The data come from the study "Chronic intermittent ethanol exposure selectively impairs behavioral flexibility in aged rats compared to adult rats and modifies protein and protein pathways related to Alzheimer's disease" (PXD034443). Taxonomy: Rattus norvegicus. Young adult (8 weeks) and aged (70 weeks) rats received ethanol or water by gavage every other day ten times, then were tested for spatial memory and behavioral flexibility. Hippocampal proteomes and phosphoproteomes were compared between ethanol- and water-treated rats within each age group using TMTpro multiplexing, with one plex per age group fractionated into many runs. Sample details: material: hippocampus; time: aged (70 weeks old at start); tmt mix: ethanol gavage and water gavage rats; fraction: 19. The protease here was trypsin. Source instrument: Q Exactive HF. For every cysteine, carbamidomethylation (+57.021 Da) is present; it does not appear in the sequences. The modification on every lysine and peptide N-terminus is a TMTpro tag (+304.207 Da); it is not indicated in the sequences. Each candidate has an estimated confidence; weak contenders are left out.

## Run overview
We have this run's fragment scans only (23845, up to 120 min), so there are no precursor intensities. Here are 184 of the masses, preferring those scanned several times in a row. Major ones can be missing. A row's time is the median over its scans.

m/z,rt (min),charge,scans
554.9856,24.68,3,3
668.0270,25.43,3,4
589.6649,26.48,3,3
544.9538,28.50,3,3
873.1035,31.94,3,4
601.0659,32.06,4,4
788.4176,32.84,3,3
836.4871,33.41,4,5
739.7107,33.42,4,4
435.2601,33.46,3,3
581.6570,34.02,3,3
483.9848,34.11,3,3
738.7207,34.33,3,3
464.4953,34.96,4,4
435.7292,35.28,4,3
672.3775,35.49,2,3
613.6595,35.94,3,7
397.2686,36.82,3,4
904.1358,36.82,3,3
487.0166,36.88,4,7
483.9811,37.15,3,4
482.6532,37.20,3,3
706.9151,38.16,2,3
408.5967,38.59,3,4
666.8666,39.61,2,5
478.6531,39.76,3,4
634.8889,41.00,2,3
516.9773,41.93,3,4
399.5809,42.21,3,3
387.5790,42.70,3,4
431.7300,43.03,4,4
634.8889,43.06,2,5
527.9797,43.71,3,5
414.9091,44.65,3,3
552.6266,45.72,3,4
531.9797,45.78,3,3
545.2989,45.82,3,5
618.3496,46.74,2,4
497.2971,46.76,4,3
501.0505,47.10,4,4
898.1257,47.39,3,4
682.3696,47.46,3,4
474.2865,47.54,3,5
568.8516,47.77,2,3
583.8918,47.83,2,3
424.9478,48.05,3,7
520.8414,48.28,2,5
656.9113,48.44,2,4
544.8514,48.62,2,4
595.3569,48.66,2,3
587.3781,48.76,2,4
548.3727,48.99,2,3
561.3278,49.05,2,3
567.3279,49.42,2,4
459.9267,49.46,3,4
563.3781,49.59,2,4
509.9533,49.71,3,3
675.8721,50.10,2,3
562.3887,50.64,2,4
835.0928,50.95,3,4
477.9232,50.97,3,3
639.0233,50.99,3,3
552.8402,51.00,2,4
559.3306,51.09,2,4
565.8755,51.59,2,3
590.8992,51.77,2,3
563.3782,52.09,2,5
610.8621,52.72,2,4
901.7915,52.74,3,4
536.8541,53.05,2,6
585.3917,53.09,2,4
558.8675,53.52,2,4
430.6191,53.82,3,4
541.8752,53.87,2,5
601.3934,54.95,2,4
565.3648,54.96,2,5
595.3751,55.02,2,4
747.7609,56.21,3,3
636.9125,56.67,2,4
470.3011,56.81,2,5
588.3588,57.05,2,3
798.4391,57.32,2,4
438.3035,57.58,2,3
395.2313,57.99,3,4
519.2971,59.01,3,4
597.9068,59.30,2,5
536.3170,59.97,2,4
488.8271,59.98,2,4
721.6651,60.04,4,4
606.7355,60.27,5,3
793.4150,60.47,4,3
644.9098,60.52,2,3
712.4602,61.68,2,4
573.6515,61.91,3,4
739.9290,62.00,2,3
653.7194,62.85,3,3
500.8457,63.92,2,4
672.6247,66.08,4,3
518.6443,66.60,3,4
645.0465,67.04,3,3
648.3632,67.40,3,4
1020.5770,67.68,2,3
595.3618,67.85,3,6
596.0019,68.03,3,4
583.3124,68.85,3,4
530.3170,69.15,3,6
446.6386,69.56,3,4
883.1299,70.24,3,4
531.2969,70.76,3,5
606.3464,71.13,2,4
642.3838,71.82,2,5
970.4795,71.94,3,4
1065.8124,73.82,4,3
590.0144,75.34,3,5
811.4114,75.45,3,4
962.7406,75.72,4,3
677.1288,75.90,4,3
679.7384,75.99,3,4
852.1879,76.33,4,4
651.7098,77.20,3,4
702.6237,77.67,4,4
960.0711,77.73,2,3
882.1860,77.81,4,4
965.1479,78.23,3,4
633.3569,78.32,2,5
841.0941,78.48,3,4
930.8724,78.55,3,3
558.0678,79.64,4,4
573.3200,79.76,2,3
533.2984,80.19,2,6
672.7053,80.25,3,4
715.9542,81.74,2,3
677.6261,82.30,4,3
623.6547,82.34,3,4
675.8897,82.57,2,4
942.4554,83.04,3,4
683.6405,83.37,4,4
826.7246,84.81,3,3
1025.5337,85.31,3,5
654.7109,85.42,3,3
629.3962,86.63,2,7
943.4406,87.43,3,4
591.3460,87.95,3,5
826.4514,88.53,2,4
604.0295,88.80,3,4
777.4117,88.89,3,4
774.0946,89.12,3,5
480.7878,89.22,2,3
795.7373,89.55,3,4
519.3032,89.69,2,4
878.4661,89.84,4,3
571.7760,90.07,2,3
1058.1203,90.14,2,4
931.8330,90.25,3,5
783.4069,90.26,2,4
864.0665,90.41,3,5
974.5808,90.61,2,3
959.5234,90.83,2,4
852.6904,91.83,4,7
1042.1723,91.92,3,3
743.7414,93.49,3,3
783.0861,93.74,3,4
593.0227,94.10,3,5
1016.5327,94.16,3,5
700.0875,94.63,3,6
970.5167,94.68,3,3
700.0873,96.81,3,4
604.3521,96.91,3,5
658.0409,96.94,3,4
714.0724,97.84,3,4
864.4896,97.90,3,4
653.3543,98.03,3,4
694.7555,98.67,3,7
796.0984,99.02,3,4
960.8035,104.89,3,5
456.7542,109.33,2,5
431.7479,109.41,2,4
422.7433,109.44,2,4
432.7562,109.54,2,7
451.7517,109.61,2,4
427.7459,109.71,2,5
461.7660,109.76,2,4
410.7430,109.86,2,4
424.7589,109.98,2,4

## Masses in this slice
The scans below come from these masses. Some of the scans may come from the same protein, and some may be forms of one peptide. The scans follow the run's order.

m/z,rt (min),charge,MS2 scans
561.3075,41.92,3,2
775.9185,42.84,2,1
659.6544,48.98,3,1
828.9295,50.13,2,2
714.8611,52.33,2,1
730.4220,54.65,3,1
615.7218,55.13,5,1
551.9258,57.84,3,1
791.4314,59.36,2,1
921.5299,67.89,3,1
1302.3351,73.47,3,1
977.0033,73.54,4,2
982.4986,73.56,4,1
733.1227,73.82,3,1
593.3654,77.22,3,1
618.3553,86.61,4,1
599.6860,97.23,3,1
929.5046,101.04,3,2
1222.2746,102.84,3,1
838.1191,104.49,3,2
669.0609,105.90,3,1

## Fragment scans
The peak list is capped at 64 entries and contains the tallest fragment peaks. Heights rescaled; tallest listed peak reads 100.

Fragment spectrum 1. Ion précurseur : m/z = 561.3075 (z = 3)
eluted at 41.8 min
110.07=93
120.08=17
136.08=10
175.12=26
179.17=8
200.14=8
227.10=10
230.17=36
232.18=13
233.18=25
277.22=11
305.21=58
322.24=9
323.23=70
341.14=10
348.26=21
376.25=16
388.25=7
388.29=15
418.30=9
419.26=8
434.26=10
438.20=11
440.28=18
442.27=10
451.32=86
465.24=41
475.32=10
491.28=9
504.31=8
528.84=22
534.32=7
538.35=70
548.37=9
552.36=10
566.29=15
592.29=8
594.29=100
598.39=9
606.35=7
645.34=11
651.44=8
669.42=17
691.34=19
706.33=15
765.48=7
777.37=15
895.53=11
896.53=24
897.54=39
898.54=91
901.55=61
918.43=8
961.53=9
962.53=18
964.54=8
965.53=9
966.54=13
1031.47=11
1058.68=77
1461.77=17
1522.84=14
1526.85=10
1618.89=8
Annotated peaks: y1 = 451.32, y2 = 538.35, y3 = 651.44, y4 = 765.48, b1 = 465.24, b2 = 594.29, b3 = 691.34, a2 = 566.29, internal PEN = 341.14, internal PPEN = 438.20, cleaved tag = 305.21
Proposed peptide: CEPPENISK (confidence 99%)
From: MAP7 domain-containing protein 2 (Map7d2, D4A4L4)

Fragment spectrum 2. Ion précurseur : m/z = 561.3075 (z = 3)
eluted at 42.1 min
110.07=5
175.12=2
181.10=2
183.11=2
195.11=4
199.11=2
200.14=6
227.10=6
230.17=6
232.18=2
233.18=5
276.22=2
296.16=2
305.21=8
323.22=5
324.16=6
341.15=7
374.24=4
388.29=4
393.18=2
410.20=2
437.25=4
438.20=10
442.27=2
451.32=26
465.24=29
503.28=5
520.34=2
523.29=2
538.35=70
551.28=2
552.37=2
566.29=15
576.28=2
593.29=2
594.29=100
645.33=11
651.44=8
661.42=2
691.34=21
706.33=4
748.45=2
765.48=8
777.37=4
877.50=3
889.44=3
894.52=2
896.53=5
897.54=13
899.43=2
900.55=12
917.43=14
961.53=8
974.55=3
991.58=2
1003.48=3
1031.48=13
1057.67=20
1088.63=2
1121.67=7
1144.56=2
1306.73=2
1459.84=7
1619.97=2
The same precursor as scan 1 and at about the same time. The peaks in common include scan 1's b1, b2, b3, y1, y2, y3 and y4.
Annotated peaks: y1 = 451.32, y2 = 538.35, y3 = 651.44, y4 = 765.48, y5 = 894.52, y6 = 991.58, y7 = 1088.63, b1 = 465.24, b2 = 594.29, b3 = 691.34, b5 = 917.43, b6 = 1031.48, b7 = 1144.56, y2-H2O = 520.34, y4-NH3 = 748.45, y4-H2O(2+) = 374.24, y5-NH3 = 877.50, y6-NH3 = 974.55, b2-H2O = 576.28, b5-H2O = 899.43, a1 = 437.25, a2 = 566.29, a5 = 889.44, a6 = 1003.48, internal PP = 195.11, internal EP-CO = 199.11, internal EP = 227.10, internal EPP = 324.16, internal PEN = 341.15, internal PPEN = 438.20, internal PPENI = 551.28, cleaved tag = 305.21
Proposed peptide: CEPPENISK (confidence 99%)
From: MAP7 domain-containing protein 2 (Map7d2, D4A4L4)

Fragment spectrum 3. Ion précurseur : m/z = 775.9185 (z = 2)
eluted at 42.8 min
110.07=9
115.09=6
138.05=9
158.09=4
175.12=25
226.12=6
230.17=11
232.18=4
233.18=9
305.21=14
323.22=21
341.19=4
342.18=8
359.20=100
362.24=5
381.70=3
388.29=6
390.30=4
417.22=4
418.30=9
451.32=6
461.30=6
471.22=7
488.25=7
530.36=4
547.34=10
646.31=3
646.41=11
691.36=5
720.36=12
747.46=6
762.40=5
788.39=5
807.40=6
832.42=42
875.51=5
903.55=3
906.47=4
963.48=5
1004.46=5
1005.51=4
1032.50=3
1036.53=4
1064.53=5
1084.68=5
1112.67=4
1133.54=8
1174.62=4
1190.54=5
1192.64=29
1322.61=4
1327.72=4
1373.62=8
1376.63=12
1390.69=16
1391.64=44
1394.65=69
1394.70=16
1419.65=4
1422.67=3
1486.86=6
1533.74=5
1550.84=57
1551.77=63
Annotated peaks: y1 = 175.12, y3 = 359.20, y10 = 1133.54, b1 = 418.30, b2 = 547.34, b3 = 646.41, b4 = 747.46, b5 = 875.51, b8 = 1192.64, y1-NH3 = 158.09, y3-H2O = 341.19, y3-NH3 = 342.18, b8-H2O = 1174.62, a1 = 390.30, precursor = 1550.84, cleaved tag = 305.21
Proposed peptide: LEVTQTTDPSR (confidence 80%)
From: Seizure 6-like protein 2 (Sez6l2, A6I9J3), if the peptide is right
Likely also present: GWGDSVGTPSER (2+), giving y4 = 488.25, y6 = 646.31, b4 = 720.36, b5 = 807.40, y8 = 832.42, b6 = 906.47, b7 = 963.48, y10 = 1004.46, b8 = 1064.53, y11 = 1190.54

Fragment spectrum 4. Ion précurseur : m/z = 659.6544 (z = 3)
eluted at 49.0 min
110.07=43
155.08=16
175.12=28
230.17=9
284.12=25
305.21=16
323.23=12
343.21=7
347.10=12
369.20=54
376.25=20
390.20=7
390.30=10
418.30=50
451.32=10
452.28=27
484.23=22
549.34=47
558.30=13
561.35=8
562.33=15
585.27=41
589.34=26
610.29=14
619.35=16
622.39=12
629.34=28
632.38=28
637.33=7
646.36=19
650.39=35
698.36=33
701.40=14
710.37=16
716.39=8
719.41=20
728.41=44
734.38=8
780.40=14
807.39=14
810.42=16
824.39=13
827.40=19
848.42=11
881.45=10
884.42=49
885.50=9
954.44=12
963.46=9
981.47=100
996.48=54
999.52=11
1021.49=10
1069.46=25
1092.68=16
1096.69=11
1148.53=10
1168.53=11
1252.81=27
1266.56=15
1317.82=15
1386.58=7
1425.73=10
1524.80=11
Annotated peaks: y1 = 175.12, y3 = 369.20, y4 = 484.23, y5 = 585.27, y6 = 698.36, y7 = 827.40, y8 = 884.42, y9 = 981.47, b1 = 418.30, b2 = 549.34, b3 = 650.39, b4 = 810.42, b5 = 881.45, b6 = 996.48, y9-H2O = 963.46, b3-H2O = 632.38, a1 = 390.30, a3 = 622.39, internal PG = 155.08, internal ADP = 284.12, internal CAD = 347.10, immonium H = 110.07, cleaved tag = 305.21
Proposed peptide: IMTCADPGEITN[+0.9840]GHR (confidence 99%)
From: Seizure 6-like protein 2 (Sez6l2, A6I9J3)

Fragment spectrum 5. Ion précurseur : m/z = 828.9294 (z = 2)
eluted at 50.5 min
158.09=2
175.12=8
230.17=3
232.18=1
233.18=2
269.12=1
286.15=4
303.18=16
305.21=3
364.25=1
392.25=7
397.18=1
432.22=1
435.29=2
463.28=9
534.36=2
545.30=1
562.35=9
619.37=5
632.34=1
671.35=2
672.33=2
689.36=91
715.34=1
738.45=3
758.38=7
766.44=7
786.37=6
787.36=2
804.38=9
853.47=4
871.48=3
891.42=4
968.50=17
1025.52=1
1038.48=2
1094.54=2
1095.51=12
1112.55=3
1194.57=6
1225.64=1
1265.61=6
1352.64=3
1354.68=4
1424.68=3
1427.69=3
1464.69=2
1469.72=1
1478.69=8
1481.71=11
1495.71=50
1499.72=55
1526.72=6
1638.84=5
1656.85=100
Annotated peaks: y1 = 175.12, y2 = 303.18, y3 = 432.22, y4 = 545.30, y5 = 632.34, y6 = 689.36, y7 = 804.38, y8 = 891.42, y9 = 1038.48, y10 = 1095.51, y11 = 1194.57, y12 = 1265.61, b1 = 392.25, b2 = 463.28, b3 = 562.35, b4 = 619.37, b5 = 766.44, b6 = 853.47, b7 = 968.50, b8 = 1025.52, b9 = 1112.55, b10 = 1225.64, b11 = 1354.68, y1-NH3 = 158.09, y2-NH3 = 286.15, y6-H2O = 671.35, y6-NH3 = 672.33, y7-H2O = 786.37, y7-NH3 = 787.36, b9-H2O = 1094.54, a1 = 364.25, a2 = 435.29, a3 = 534.36, a5 = 738.45, precursor = 1656.85, cleaved tag = 305.21
Proposed peptide: SAVGFSN[+0.9840]GSLEQR (confidence 99%)
From: Gprc5b protein (Gprc5b, B2RZ13)

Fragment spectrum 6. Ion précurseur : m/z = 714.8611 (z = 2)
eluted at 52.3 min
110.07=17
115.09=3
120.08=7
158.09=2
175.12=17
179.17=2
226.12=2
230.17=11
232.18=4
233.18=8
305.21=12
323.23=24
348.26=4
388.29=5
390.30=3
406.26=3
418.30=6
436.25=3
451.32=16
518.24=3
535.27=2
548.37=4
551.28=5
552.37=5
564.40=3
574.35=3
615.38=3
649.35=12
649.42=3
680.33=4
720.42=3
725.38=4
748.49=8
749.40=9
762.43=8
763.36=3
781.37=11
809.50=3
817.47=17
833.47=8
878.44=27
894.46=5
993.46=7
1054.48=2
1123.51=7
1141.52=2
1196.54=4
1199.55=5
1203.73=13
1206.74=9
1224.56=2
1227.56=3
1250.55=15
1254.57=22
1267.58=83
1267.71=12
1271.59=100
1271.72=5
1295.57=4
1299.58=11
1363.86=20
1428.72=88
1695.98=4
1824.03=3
Annotated peaks: y1 = 175.12, y4 = 535.27, y6 = 749.40, y7 = 878.44, y8 = 993.46, b1 = 436.25, b2 = 551.28, b3 = 680.33, b4 = 781.37, b5 = 894.46, b6 = 1054.48, b7 = 1141.52, y1-NH3 = 158.09, y4-NH3 = 518.24, b4-H2O = 763.36, b7-H2O = 1123.51, precursor = 1428.72, cleaved tag = 305.21
Proposed peptide: MDETICSIR (confidence 99%)
From: Gprc5b protein (Gprc5b, B2RZ13)

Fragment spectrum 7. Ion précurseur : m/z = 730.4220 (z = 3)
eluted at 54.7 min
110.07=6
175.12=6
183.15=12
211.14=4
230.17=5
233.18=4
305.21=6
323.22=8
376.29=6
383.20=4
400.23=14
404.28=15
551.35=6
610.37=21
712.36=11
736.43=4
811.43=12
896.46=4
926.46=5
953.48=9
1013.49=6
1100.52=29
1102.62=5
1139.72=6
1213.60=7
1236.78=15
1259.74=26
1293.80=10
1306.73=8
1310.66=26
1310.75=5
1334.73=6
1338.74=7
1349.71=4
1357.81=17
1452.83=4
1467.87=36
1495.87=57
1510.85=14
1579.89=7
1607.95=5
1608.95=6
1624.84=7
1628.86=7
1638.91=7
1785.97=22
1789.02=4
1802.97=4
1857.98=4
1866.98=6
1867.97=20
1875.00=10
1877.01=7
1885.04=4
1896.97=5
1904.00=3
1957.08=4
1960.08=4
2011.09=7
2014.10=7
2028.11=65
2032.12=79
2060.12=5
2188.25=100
Annotated peaks: y1 = 175.12, y4 = 400.23, y6 = 610.37, y8 = 1139.72, y9 = 1236.78, y10 = 1293.80, y12 = 1510.85, y13 = 1638.91, y14 = 1785.97, b1 = 404.28, b2 = 551.35, b4 = 736.43, b5 = 896.46, b6 = 953.48, b9 = 1579.89, y4-NH3 = 383.20, a1 = 376.29, cleaved tag = 305.21
Proposed peptide: VFQGCGPPKPLPAGR (confidence 99%)
From: Glypican 4 (Gpc4, Q642B0)

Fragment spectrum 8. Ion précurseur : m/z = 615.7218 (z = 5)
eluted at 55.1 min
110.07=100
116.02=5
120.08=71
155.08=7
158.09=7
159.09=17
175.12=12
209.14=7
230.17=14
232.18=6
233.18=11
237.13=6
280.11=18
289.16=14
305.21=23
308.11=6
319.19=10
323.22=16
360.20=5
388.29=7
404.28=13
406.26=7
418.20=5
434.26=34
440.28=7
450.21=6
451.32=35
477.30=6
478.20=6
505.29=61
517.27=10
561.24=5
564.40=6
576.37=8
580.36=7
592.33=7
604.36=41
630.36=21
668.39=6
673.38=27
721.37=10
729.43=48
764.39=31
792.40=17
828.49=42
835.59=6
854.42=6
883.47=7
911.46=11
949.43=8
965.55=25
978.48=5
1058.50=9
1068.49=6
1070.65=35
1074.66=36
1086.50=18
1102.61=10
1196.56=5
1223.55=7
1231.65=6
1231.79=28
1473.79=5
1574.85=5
Annotated peaks: y1 = 175.12, y3 = 289.16, y4 = 418.20, y5 = 517.27, y6 = 630.36, y7 = 729.43, y8 = 828.49, y9 = 965.55, y10 = 1102.61, y11 = 1231.65, b1 = 434.26, b2 = 505.29, b3 = 604.36, b4 = 764.39, b5 = 911.46, y1-NH3 = 158.09, b15-NH3(2+) = 978.48, a1 = 406.26, a2 = 477.30, a3 = 576.37, a5 = 883.47, internal PG = 155.08, internal HV-CO = 209.14, internal HV = 237.13, internal CF-CO = 280.11, internal CF = 308.11, internal PGEGH = 478.20, immonium H = 110.07, immonium F = 120.08, cleaved tag = 305.21
Proposed peptide: EAVCFIPGEGHTLQEHHVVLVEGGR (confidence 99%)
From: Small ribosomal subunit protein uS12m (Mrps12, A0ABK0M531)

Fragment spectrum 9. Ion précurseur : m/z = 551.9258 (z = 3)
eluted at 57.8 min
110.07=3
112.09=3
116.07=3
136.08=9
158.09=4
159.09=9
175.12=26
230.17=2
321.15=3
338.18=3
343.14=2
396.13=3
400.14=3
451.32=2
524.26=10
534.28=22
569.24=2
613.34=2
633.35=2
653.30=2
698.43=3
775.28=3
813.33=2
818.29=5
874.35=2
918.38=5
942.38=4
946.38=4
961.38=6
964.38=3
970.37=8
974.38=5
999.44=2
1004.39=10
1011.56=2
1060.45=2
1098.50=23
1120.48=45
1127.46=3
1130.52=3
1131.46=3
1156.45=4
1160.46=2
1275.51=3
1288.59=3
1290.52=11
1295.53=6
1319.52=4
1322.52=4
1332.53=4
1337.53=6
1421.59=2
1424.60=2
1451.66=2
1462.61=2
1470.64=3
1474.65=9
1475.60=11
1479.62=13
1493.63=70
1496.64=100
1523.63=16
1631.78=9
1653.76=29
Annotated peaks: y1 = 175.12, y2 = 338.18, y3 = 524.26, y4 = 653.30, y5 = 813.33, y7 = 999.44, y8 = 1098.50, b8 = 1130.52, y1-NH3 = 158.09, y2-NH3 = 321.15, y10-NH3 = 1275.51, precursor = 1653.76, immonium R-NH3 = 112.09, immonium Y = 136.08, immonium W = 159.09
Proposed peptide: GGDVSVCEWYR + a sodium ion in place of a proton (+21.982 Da) (site open) (confidence 90%)
From: Cytochrome c oxidase subunit 6B1 (Cox6b1, A6JA04)

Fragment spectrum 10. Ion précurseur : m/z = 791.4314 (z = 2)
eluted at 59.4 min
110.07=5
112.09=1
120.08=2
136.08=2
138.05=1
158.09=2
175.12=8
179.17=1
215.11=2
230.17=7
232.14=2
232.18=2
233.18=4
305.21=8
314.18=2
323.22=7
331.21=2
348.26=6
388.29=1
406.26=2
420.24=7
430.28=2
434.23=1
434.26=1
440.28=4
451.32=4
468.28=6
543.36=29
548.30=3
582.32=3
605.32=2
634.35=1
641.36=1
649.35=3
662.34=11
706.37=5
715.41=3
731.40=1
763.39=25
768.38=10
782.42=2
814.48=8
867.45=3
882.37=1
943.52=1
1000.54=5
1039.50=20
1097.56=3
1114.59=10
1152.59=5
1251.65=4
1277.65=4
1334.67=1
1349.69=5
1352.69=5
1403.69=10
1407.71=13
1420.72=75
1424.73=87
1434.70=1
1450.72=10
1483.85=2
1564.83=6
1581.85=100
Annotated peaks: y1 = 175.12, y2 = 232.14, y3 = 331.21, y4 = 430.28, y5 = 543.36, y7 = 715.41, y8 = 814.48, y9 = 943.52, y10 = 1000.54, y11 = 1114.59, b1 = 468.28, b2 = 582.32, b4 = 768.38, b5 = 867.45, b7 = 1039.50, b8 = 1152.59, b9 = 1251.65, y1-NH3 = 158.09, y2-NH3 = 215.11, y3-NH3 = 314.18, y6-NH3 = 641.36, y11-NH3 = 1097.56, a1 = 440.28, precursor-H2O(2+) = 782.42, precursor = 1581.85, immonium R-NH3 = 112.09, immonium Y = 136.08, cleaved tag = 305.21
Proposed peptide: YNGEVGDIVVGR (confidence 99%)
From: Exosome complex component RRP4 (Exosc2, A6JU28)

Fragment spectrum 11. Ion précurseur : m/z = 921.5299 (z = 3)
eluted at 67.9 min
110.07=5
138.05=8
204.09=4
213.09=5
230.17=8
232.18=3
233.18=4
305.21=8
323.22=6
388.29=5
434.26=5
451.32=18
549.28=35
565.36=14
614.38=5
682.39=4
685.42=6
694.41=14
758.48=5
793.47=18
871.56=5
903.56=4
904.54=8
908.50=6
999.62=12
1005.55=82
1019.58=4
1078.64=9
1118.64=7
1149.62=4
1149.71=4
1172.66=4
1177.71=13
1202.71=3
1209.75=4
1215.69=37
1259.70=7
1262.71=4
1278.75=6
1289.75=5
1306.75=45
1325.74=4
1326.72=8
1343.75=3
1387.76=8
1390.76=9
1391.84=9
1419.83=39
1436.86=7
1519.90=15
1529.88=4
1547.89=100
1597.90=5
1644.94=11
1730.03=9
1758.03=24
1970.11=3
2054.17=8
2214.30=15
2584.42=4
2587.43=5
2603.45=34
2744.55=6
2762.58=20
Annotated peaks: y1 = 451.32, y2 = 565.36, y3 = 694.41, y4 = 793.47, y5 = 908.50, y6 = 1005.55, y7 = 1118.64, y8 = 1215.69, y9 = 1343.75, y14 = 2214.30, b1 = 434.26, b2 = 549.28, b4 = 1078.64, b5 = 1177.71, b6 = 1306.75, b7 = 1419.83, b8 = 1547.89, b9 = 1644.94, b10 = 1758.03, b12 = 1970.11, y9-H2O = 1325.74, y9-NH3 = 1326.72, b8-H2O = 1529.88, a5 = 1149.71, a6 = 1278.75, a7 = 1391.84, a8 = 1519.90, a10 = 1730.03, precursor = 2762.58, internal DP = 213.09, internal PKVE = 758.48, internal PKVEI = 871.56, internal PKVEIQ = 999.62, cleaved tag = 305.21
Proposed peptide: EDPKVEIQPLPDVENK (confidence 99%)
From: MAP7 domain-containing protein 2 (Map7d2, D4A4L4)

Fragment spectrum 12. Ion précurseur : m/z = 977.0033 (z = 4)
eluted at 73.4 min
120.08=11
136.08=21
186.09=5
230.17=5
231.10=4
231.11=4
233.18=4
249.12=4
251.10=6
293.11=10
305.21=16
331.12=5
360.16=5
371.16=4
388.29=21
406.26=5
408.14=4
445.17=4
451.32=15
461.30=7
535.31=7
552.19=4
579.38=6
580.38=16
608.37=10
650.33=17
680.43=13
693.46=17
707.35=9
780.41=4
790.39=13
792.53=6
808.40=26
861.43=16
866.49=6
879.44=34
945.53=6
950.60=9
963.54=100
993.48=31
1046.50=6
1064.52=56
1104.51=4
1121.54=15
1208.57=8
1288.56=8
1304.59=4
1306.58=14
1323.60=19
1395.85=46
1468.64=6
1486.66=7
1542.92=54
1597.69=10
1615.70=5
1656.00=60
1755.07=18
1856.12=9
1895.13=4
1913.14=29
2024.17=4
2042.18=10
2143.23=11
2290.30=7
Annotated peaks: y1 = 451.32, y2 = 579.38, y3 = 680.43, y5 = 866.49, y6 = 963.54, y7 = 1395.85, y8 = 1542.92, y9 = 1656.00, y10 = 1755.07, y11 = 1856.12, y12 = 1913.14, y13 = 2042.18, y14 = 2143.23, y15 = 2290.30, b1 = 406.26, b2 = 535.31, b3 = 650.33, b4 = 707.35, b5 = 808.40, b6 = 879.44, b7 = 993.48, b8 = 1064.52, b9 = 1121.54, b10 = 1208.57, b11 = 1323.60, b12 = 1486.66, b13 = 1615.70, y6-H2O = 945.53, y12-H2O = 1895.13, y13-H2O = 2024.17, b5-H2O = 790.39, b6-H2O = 861.43, b8-H2O = 1046.50, b9-NH3 = 1104.51, b11-NH3 = 1306.58, b12-H2O = 1468.64, b13-H2O = 1597.69, a5 = 780.41, internal AN = 186.09, internal TE = 231.10, internal FT-H2O = 231.11, internal FT = 249.12, internal YE = 293.11, internal AGSD = 331.12, internal DYE = 408.14, internal FK = 580.38, internal IFK = 693.46, internal VIFK = 792.53, immonium F = 120.08, immonium Y = 136.08, cleaved tag = 305.21
Proposed peptide: TEDGTANAGSDYEFTEGTVIFKPGETQK (confidence 99%)
From: Sodium/calcium exchanger 1 (Slc8a1, Q01728)

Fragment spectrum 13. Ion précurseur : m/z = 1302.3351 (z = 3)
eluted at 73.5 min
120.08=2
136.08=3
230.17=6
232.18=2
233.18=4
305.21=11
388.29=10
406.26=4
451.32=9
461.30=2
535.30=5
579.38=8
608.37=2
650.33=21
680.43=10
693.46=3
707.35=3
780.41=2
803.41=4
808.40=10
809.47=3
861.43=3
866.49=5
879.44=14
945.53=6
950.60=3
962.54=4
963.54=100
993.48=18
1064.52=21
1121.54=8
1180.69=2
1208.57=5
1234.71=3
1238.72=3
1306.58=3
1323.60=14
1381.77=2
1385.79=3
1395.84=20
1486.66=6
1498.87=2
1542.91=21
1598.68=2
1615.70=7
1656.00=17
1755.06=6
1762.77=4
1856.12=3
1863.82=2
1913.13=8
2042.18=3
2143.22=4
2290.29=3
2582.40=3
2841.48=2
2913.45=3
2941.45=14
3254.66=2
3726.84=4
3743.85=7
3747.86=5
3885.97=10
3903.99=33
Same neutral mass as scan 12, in a different charge state and at about the same time. Shared peaks include that scan's y8, y9, y10, y11, y12, y13, y14 and y15.
Annotated peaks: y1 = 451.32, y2 = 579.38, y3 = 680.43, y4 = 809.47, y5 = 866.49, y6 = 963.54, y7 = 1395.84, y8 = 1542.91, y9 = 1656.00, y10 = 1755.06, y11 = 1856.12, y12 = 1913.13, y13 = 2042.18, y14 = 2143.22, y15 = 2290.29, y17 = 2582.40, y20 = 2841.48, b1 = 406.26, b2 = 535.30, b3 = 650.33, b4 = 707.35, b5 = 808.40, b6 = 879.44, b7 = 993.48, b8 = 1064.52, b9 = 1121.54, b10 = 1208.57, b11 = 1323.60, b12 = 1486.66, b13 = 1615.70, b14 = 1762.77, b15 = 1863.82, y6-H2O = 945.53, b6-H2O = 861.43, b11-NH3 = 1306.58, b13-NH3 = 1598.68, a5 = 780.41, internal IFK = 693.46, immonium F = 120.08, immonium Y = 136.08, cleaved tag = 305.21
Proposed peptide: TEDGTANAGSDYEFTEGTVIFKPGETQK (confidence 99%)
From: Sodium/calcium exchanger 1 (Slc8a1, Q01728)

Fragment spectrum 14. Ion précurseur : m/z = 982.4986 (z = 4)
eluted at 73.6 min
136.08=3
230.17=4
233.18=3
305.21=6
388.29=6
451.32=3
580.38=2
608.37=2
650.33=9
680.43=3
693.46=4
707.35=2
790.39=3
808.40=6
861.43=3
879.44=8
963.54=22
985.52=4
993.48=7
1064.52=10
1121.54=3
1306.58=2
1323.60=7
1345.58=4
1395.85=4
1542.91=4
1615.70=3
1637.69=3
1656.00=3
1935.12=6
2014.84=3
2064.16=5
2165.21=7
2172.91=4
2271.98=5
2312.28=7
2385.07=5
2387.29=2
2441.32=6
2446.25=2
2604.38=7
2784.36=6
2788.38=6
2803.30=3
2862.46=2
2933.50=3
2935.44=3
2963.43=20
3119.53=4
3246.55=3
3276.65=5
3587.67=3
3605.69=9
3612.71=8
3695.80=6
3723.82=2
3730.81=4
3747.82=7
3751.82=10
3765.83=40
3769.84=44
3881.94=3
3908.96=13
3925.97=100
Annotated peaks: no assignments
Proposed peptide: unidentified

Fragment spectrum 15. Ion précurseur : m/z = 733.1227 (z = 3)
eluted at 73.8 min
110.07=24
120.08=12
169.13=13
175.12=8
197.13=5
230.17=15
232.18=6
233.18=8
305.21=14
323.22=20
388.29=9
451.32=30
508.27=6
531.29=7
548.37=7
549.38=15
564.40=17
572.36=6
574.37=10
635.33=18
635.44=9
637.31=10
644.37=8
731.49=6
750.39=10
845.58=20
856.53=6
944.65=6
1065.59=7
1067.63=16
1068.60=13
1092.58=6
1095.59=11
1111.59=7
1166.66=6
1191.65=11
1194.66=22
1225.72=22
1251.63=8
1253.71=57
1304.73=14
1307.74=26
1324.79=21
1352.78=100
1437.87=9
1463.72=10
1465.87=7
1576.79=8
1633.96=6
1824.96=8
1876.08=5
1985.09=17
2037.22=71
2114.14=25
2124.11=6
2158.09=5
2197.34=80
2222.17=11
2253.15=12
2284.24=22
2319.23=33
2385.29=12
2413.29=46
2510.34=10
Annotated peaks: y1 = 451.32, y2 = 564.40, y3 = 635.44, y5 = 845.58, y6 = 944.65, b3 = 635.33, b4 = 1067.63, b5 = 1253.71, b6 = 1352.78, b7 = 1465.87, b9 = 1633.96, a5 = 1225.72, a6 = 1324.79, a7 = 1437.87, precursor = 2197.34, cleaved tag = 305.21
Proposed peptide: TNDKWVIPALK (confidence 99%)
From: ubiquitinyl hydrolase 1 (Usp9x, A0A0G2K2C7)

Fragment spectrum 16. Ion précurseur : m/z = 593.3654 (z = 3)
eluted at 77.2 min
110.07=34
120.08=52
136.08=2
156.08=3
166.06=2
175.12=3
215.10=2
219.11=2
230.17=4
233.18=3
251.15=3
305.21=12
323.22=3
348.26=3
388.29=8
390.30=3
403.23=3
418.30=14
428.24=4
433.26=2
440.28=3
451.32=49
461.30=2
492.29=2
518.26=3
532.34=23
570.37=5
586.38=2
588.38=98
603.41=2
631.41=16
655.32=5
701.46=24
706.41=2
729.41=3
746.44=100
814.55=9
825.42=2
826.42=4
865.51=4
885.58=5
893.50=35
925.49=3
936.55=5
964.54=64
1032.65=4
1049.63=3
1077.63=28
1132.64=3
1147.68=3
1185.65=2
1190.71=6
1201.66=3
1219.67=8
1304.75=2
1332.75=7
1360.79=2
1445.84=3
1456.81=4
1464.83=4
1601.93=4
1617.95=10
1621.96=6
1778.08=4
Annotated peaks: y1 = 451.32, y2 = 588.38, y3 = 701.46, y4 = 814.55, y5 = 885.58, y6 = 1032.65, y7 = 1147.68, y9 = 1360.79, b1 = 418.30, b2 = 532.34, b3 = 631.41, b4 = 746.44, b5 = 893.50, b6 = 964.54, b7 = 1077.63, b8 = 1190.71, y2-H2O = 570.37, b4-NH3 = 729.41, a1 = 390.30, a3 = 603.41, a5 = 865.51, a6 = 936.55, a7 = 1049.63, precursor = 1778.08, internal VD = 215.10, internal FA = 219.11, internal IH = 251.15, immonium H = 110.07, immonium F = 120.08, cleaved tag = 305.21
Proposed peptide: LNVDFALIHK (confidence 99%)
From: Ribose-phosphate pyrophosphokinase 1 (Prps1, P60892)

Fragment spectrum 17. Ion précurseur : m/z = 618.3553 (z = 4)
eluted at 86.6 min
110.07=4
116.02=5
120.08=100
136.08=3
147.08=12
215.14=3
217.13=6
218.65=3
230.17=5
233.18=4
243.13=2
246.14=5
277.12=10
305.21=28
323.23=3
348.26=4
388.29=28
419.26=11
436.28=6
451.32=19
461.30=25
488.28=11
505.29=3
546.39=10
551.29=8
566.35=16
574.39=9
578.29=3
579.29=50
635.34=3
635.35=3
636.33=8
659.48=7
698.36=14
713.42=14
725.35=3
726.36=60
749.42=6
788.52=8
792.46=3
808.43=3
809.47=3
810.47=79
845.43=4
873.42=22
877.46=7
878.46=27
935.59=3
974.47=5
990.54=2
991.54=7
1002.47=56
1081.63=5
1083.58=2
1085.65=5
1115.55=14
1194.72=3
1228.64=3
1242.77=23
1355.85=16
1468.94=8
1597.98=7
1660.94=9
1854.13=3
Annotated peaks: y1 = 451.32, y2 = 566.35, y3 = 713.42, y4 = 810.47, y5 = 1242.77, y6 = 1355.85, y7 = 1468.94, y8 = 1597.98, b1 = 419.26, b2 = 579.29, b3 = 726.36, b4 = 873.42, b5 = 1002.47, b6 = 1115.55, b7 = 1228.64, b8 = 1660.94, y4-H2O = 792.46, a2 = 551.29, a3 = 698.36, a4 = 845.43, a5 = 974.47, internal EI-CO = 215.14, internal EI = 243.13, internal FE = 277.12, internal IK = 546.39, internal IIK = 659.48, internal EIIK = 788.52, immonium F = 120.08, cleaved tag = 305.21
Proposed peptide: NCFFEIIKPFDK (confidence 99%)
From: Splicing factor, arginine/serine-rich 14 (Predicted) (Sugp2, A6KA71)

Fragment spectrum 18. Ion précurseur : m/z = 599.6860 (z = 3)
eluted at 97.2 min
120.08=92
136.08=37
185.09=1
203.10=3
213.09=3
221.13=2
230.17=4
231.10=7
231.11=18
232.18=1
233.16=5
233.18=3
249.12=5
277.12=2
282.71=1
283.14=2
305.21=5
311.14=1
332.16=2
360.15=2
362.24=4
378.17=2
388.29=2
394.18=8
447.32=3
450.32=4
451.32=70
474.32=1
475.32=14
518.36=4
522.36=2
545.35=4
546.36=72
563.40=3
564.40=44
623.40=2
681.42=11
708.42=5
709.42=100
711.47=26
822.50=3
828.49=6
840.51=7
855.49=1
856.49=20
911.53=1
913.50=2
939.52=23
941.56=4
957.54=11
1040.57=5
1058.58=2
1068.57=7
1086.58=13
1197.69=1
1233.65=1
Annotated peaks: y1 = 451.32, y2 = 564.40, y2(2+) = 282.71, y3 = 711.47, y4 = 840.51, y5 = 941.56, b1 = 362.24, b2 = 475.32, b3 = 546.36, b4 = 709.42, b5 = 856.49, b6 = 957.54, b7 = 1086.58, b8 = 1233.65, y4-H2O = 822.50, b6-H2O = 939.52, b7-H2O = 1068.57, a2 = 447.32, a3 = 518.36, a4 = 681.42, a5 = 828.49, a7 = 1058.58, internal TE-CO = 203.10, internal TE-H2O = 213.09, internal FT-CO = 221.13, internal TE = 231.10, internal FT-H2O = 231.11, internal FT = 249.12, internal EF = 277.12, internal YF-CO = 283.14, internal YF = 311.14, internal FTE-H2O = 360.15, internal FTE = 378.17, immonium F = 120.08, immonium Y = 136.08, cleaved tag = 305.21
Proposed peptide: GLAYFTEFLK (confidence 99%)
From: Regulator of G-protein signaling 14 (Rgs14, O08773)

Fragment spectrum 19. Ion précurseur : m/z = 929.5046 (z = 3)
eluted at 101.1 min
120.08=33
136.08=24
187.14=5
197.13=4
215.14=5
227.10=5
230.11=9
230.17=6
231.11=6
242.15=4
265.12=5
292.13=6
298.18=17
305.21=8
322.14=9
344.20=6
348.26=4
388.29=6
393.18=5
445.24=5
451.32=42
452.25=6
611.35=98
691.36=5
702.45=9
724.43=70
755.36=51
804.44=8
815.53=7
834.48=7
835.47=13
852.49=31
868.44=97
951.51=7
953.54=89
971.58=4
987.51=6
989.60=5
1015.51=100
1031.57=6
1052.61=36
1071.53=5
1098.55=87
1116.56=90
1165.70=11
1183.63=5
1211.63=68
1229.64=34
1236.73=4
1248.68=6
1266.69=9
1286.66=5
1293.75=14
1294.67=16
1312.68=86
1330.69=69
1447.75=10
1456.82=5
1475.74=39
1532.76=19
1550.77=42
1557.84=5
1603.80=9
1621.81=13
Annotated peaks: y1 = 451.32, y2 = 611.35, y3 = 724.43, y4 = 852.49, y5 = 953.54, y6 = 1052.61, y8 = 1236.73, y9 = 1293.75, y10 = 1456.82, b1 = 452.25, b4 = 755.36, b5 = 868.44, b6 = 1015.51, b7 = 1116.56, b8 = 1229.64, b9 = 1330.69, b11 = 1550.77, b12 = 1621.81, y4-H2O = 834.48, y4-NH3 = 835.47, b4-CH4SO = 691.36, b5-CH4SO = 804.44, b6-CH4SO = 951.51, b7-H2O = 1098.55, b8-H2O = 1211.63, b9-CH4SO = 1266.69, b9-H2O = 1312.68, b10-H2O = 1475.74, b11-H2O = 1532.76, b12-H2O = 1603.80, a6 = 987.51, internal TL-CO = 187.14, internal TL-H2O = 197.13, internal TL = 215.14, internal TQ = 230.11, internal QL = 242.15, internal TY = 265.12, internal YGA = 292.13, internal TYG = 322.14, internal TYGA = 393.18, immonium F = 120.08, immonium Y = 136.08, cleaved tag = 305.21
Proposed peptide: M[+15.9949]SSELFTLTYGALVTQLCK (confidence 99%)
From: Trafficking protein particle complex subunit 3 (Trappc3, Q5U1Z2)

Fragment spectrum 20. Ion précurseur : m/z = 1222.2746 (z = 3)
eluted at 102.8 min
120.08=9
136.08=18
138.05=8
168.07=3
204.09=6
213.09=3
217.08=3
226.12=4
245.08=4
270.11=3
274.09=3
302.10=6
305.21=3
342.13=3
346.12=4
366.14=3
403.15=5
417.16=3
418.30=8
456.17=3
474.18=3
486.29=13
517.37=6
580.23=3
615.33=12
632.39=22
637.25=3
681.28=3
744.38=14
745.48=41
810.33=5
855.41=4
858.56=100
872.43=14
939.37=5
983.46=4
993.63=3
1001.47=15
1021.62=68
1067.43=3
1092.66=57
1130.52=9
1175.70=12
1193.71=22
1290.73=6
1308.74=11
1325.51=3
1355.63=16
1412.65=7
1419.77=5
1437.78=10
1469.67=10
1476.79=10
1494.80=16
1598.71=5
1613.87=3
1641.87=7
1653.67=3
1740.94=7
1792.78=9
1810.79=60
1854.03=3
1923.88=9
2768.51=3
Annotated peaks: no assignments
Proposed peptide: unknown

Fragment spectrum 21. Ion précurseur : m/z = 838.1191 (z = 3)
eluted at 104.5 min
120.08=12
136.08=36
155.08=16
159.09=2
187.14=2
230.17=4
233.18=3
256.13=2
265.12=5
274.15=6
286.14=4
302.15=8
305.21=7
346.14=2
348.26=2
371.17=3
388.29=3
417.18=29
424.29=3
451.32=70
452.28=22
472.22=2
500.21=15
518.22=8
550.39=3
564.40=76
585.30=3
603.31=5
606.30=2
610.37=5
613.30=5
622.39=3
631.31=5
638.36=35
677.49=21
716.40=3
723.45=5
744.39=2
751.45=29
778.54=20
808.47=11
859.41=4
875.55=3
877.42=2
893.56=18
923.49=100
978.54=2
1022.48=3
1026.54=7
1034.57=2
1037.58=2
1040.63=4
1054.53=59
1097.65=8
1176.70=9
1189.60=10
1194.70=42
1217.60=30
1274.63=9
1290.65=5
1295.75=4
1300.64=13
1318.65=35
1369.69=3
Annotated peaks: y1 = 451.32, y2 = 564.40, y3 = 677.49, y4 = 778.54, y5 = 893.56, y6 = 1040.63, y7 = 1097.65, y8 = 1194.70, y9 = 1295.75, b1 = 452.28, b2 = 638.36, b3 = 751.45, b4 = 808.47, b5 = 923.49, b6 = 1054.53, b7 = 1217.60, b8 = 1318.65, y5-H2O = 875.55, y8-H2O = 1176.70, b8-H2O = 1300.64, a1 = 424.29, a2 = 610.37, a3 = 723.45, a6 = 1026.54, a7 = 1189.60, a8 = 1290.65, internal PG = 155.08, internal TPG = 256.13, internal YT = 265.12, internal LGD = 286.14, internal PGF = 302.15, internal LGDM = 417.18, internal WLGD = 472.22, internal PGFDT = 518.22, internal PGFDTL = 631.31, immonium F = 120.08, immonium Y = 136.08, immonium W = 159.09, cleaved tag = 305.21
Proposed peptide: FWLGDMYTPGFDTLLK (confidence 99%)
From: Membrane integral NOTCH2 associated receptor 2 (Minar2, A0A0G2JZK9)

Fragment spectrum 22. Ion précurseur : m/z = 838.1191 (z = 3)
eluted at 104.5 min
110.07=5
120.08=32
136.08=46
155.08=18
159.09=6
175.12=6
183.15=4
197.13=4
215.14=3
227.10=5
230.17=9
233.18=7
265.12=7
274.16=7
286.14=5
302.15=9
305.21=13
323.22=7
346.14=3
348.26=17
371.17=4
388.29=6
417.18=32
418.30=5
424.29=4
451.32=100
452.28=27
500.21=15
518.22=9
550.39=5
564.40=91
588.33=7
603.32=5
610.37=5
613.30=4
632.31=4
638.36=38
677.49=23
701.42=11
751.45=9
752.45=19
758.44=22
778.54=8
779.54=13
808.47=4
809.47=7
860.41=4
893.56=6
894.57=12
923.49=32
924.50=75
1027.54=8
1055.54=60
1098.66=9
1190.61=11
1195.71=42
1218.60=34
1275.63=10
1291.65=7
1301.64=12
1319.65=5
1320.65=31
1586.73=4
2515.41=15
Same precursor as scan 21 and at about the same time. Recurring here: that scan's b3, b4, b5, y1, y2, y3, y4 and y5.
Annotated peaks: y1 = 451.32, y2 = 564.40, y3 = 677.49, y4 = 778.54, y5 = 893.56, b1 = 452.28, b2 = 638.36, b3 = 751.45, b4 = 808.47, b5 = 923.49, a1 = 424.29, a2 = 610.37, internal PG = 155.08, internal TL-H2O = 197.13, internal TL = 215.14, internal YT = 265.12, internal LGD = 286.14, internal PGF = 302.15, internal LGDM = 417.18, internal PGFDT = 518.22, immonium F = 120.08, immonium Y = 136.08, immonium W = 159.09, cleaved tag = 305.21
Proposed peptide: FWLGDMYTPGFDTLLK (confidence 99%)
From: Membrane integral NOTCH2 associated receptor 2 (Minar2, A0A0G2JZK9)

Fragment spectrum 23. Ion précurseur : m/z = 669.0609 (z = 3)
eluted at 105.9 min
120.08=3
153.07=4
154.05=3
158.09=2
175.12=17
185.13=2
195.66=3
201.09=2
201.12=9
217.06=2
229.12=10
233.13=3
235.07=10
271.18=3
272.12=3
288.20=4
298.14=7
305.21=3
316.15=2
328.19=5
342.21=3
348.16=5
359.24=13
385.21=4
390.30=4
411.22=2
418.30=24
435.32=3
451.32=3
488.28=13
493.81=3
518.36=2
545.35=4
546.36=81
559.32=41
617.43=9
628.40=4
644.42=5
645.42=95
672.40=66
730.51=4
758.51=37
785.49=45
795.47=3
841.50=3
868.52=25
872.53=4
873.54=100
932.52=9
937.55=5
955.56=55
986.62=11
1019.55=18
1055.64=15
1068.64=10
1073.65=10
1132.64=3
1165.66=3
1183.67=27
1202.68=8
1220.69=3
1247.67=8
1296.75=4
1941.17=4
Annotated peaks: y1 = 175.12, y2 = 288.20, y3 = 359.24, y4 = 488.28, y5 = 559.32, y6 = 672.40, y7 = 785.49, y8 = 932.52, y9 = 1019.55, y10 = 1132.64, y11 = 1247.67, b1 = 418.30, b2 = 546.36, b3 = 645.42, b4 = 758.51, b5 = 873.54, b6 = 986.62, b7 = 1073.65, b8 = 1220.69, y1-NH3 = 158.09, y2-NH3 = 271.18, y3-NH3 = 342.21, y8-CH4SO = 868.52, y9-CH4SO = 955.56, y10-CH4SO = 1068.64, y11-CH4SO = 1183.67, y12-CH4SO = 1296.75, b3-NH3 = 628.40, b7-H2O = 1055.64, b8-H2O = 1202.68, a1 = 390.30, a2 = 518.36, a3 = 617.43, a4 = 730.51, internal LA = 185.13, internal AE = 201.09, internal IS = 201.12, internal SM[+15.9949]-H2O = 217.06, internal ID = 229.12, internal SM[+15.9949] = 235.07, internal AEA = 272.12, internal DIS-H2O = 298.14, internal DIS = 316.15, internal VID = 328.19, internal ISM[+15.9949] = 348.16, internal LAEA = 385.21, cleaved tag = 305.21
Proposed peptide: IQVIDISM[+15.9949]ILAEAIR (confidence 99%)
From: Ribose-phosphate pyrophosphokinase 1 (Prps1, P60892) (or a close relative)

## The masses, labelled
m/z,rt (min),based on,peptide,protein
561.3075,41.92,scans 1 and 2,CEPPENISK,Map7d2
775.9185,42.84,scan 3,LEVTQTTDPSR (uncertain),"Sez6l2, if the peptide is right"
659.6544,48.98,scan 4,IMTCADPGEITN[+0.9840]GHR,Sez6l2
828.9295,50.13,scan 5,SAVGFSN[+0.9840]GSLEQR,Gprc5b
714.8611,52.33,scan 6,MDETICSIR,Gprc5b
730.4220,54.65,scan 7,VFQGCGPPKPLPAGR,Gpc4
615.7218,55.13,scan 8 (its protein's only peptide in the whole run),EAVCFIPGEGHTLQEHHVVLVEGGR,Mrps12 (rests on one peptide)
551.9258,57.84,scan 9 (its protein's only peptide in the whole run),GGDVSVCEWYR with a sodium ion in place of a proton (+21.982 Da) (unlocalised),Cox6b1 (rests on one peptide)
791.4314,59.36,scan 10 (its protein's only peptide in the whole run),YNGEVGDIVVGR,Exosc2 (rests on one peptide)
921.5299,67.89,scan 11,EDPKVEIQPLPDVENK,Map7d2
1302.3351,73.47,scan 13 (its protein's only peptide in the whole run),TEDGTANAGSDYEFTEGTVIFKPGETQK,Slc8a1 (rests on one peptide)
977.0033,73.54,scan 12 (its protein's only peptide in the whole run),TEDGTANAGSDYEFTEGTVIFKPGETQK,Slc8a1 (rests on one peptide)
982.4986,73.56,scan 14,not assigned,-
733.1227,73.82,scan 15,TNDKWVIPALK,Usp9x
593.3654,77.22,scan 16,LNVDFALIHK,Prps1
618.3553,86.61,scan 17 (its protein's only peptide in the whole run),NCFFEIIKPFDK,Sugp2 (rests on one peptide)
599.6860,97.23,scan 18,GLAYFTEFLK,Rgs14
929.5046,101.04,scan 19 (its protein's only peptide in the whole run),M[+15.9949]SSELFTLTYGALVTQLCK,Trappc3 (rests on one peptide)
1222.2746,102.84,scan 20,not assigned,-
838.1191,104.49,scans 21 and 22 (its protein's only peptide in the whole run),FWLGDMYTPGFDTLLK,Minar2 (rests on one peptide)
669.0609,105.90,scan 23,IQVIDISM[+15.9949]ILAEAIR,Prps1 (or a close relative)

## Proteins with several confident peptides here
- Scans 1, 2 and 11: 2 peptides of MAP7 domain-containing protein 2 (Map7d2, D4A4L4). These scans cover residues 304-312 and 594-609 of its 763 residues.
- Scans 5 and 6: 2 peptides of Gprc5b protein (Gprc5b, B2RZ13). These scans cover residues 153-161 and 383-395 of its 446 residues.
- Scans 16 and 23: 2 peptides of Ribose-phosphate pyrophosphokinase 1 (Prps1, P60892). These scans cover residues 185-194 and 287-301 of its 318 residues. 1 of the peptides could also come from a close relative.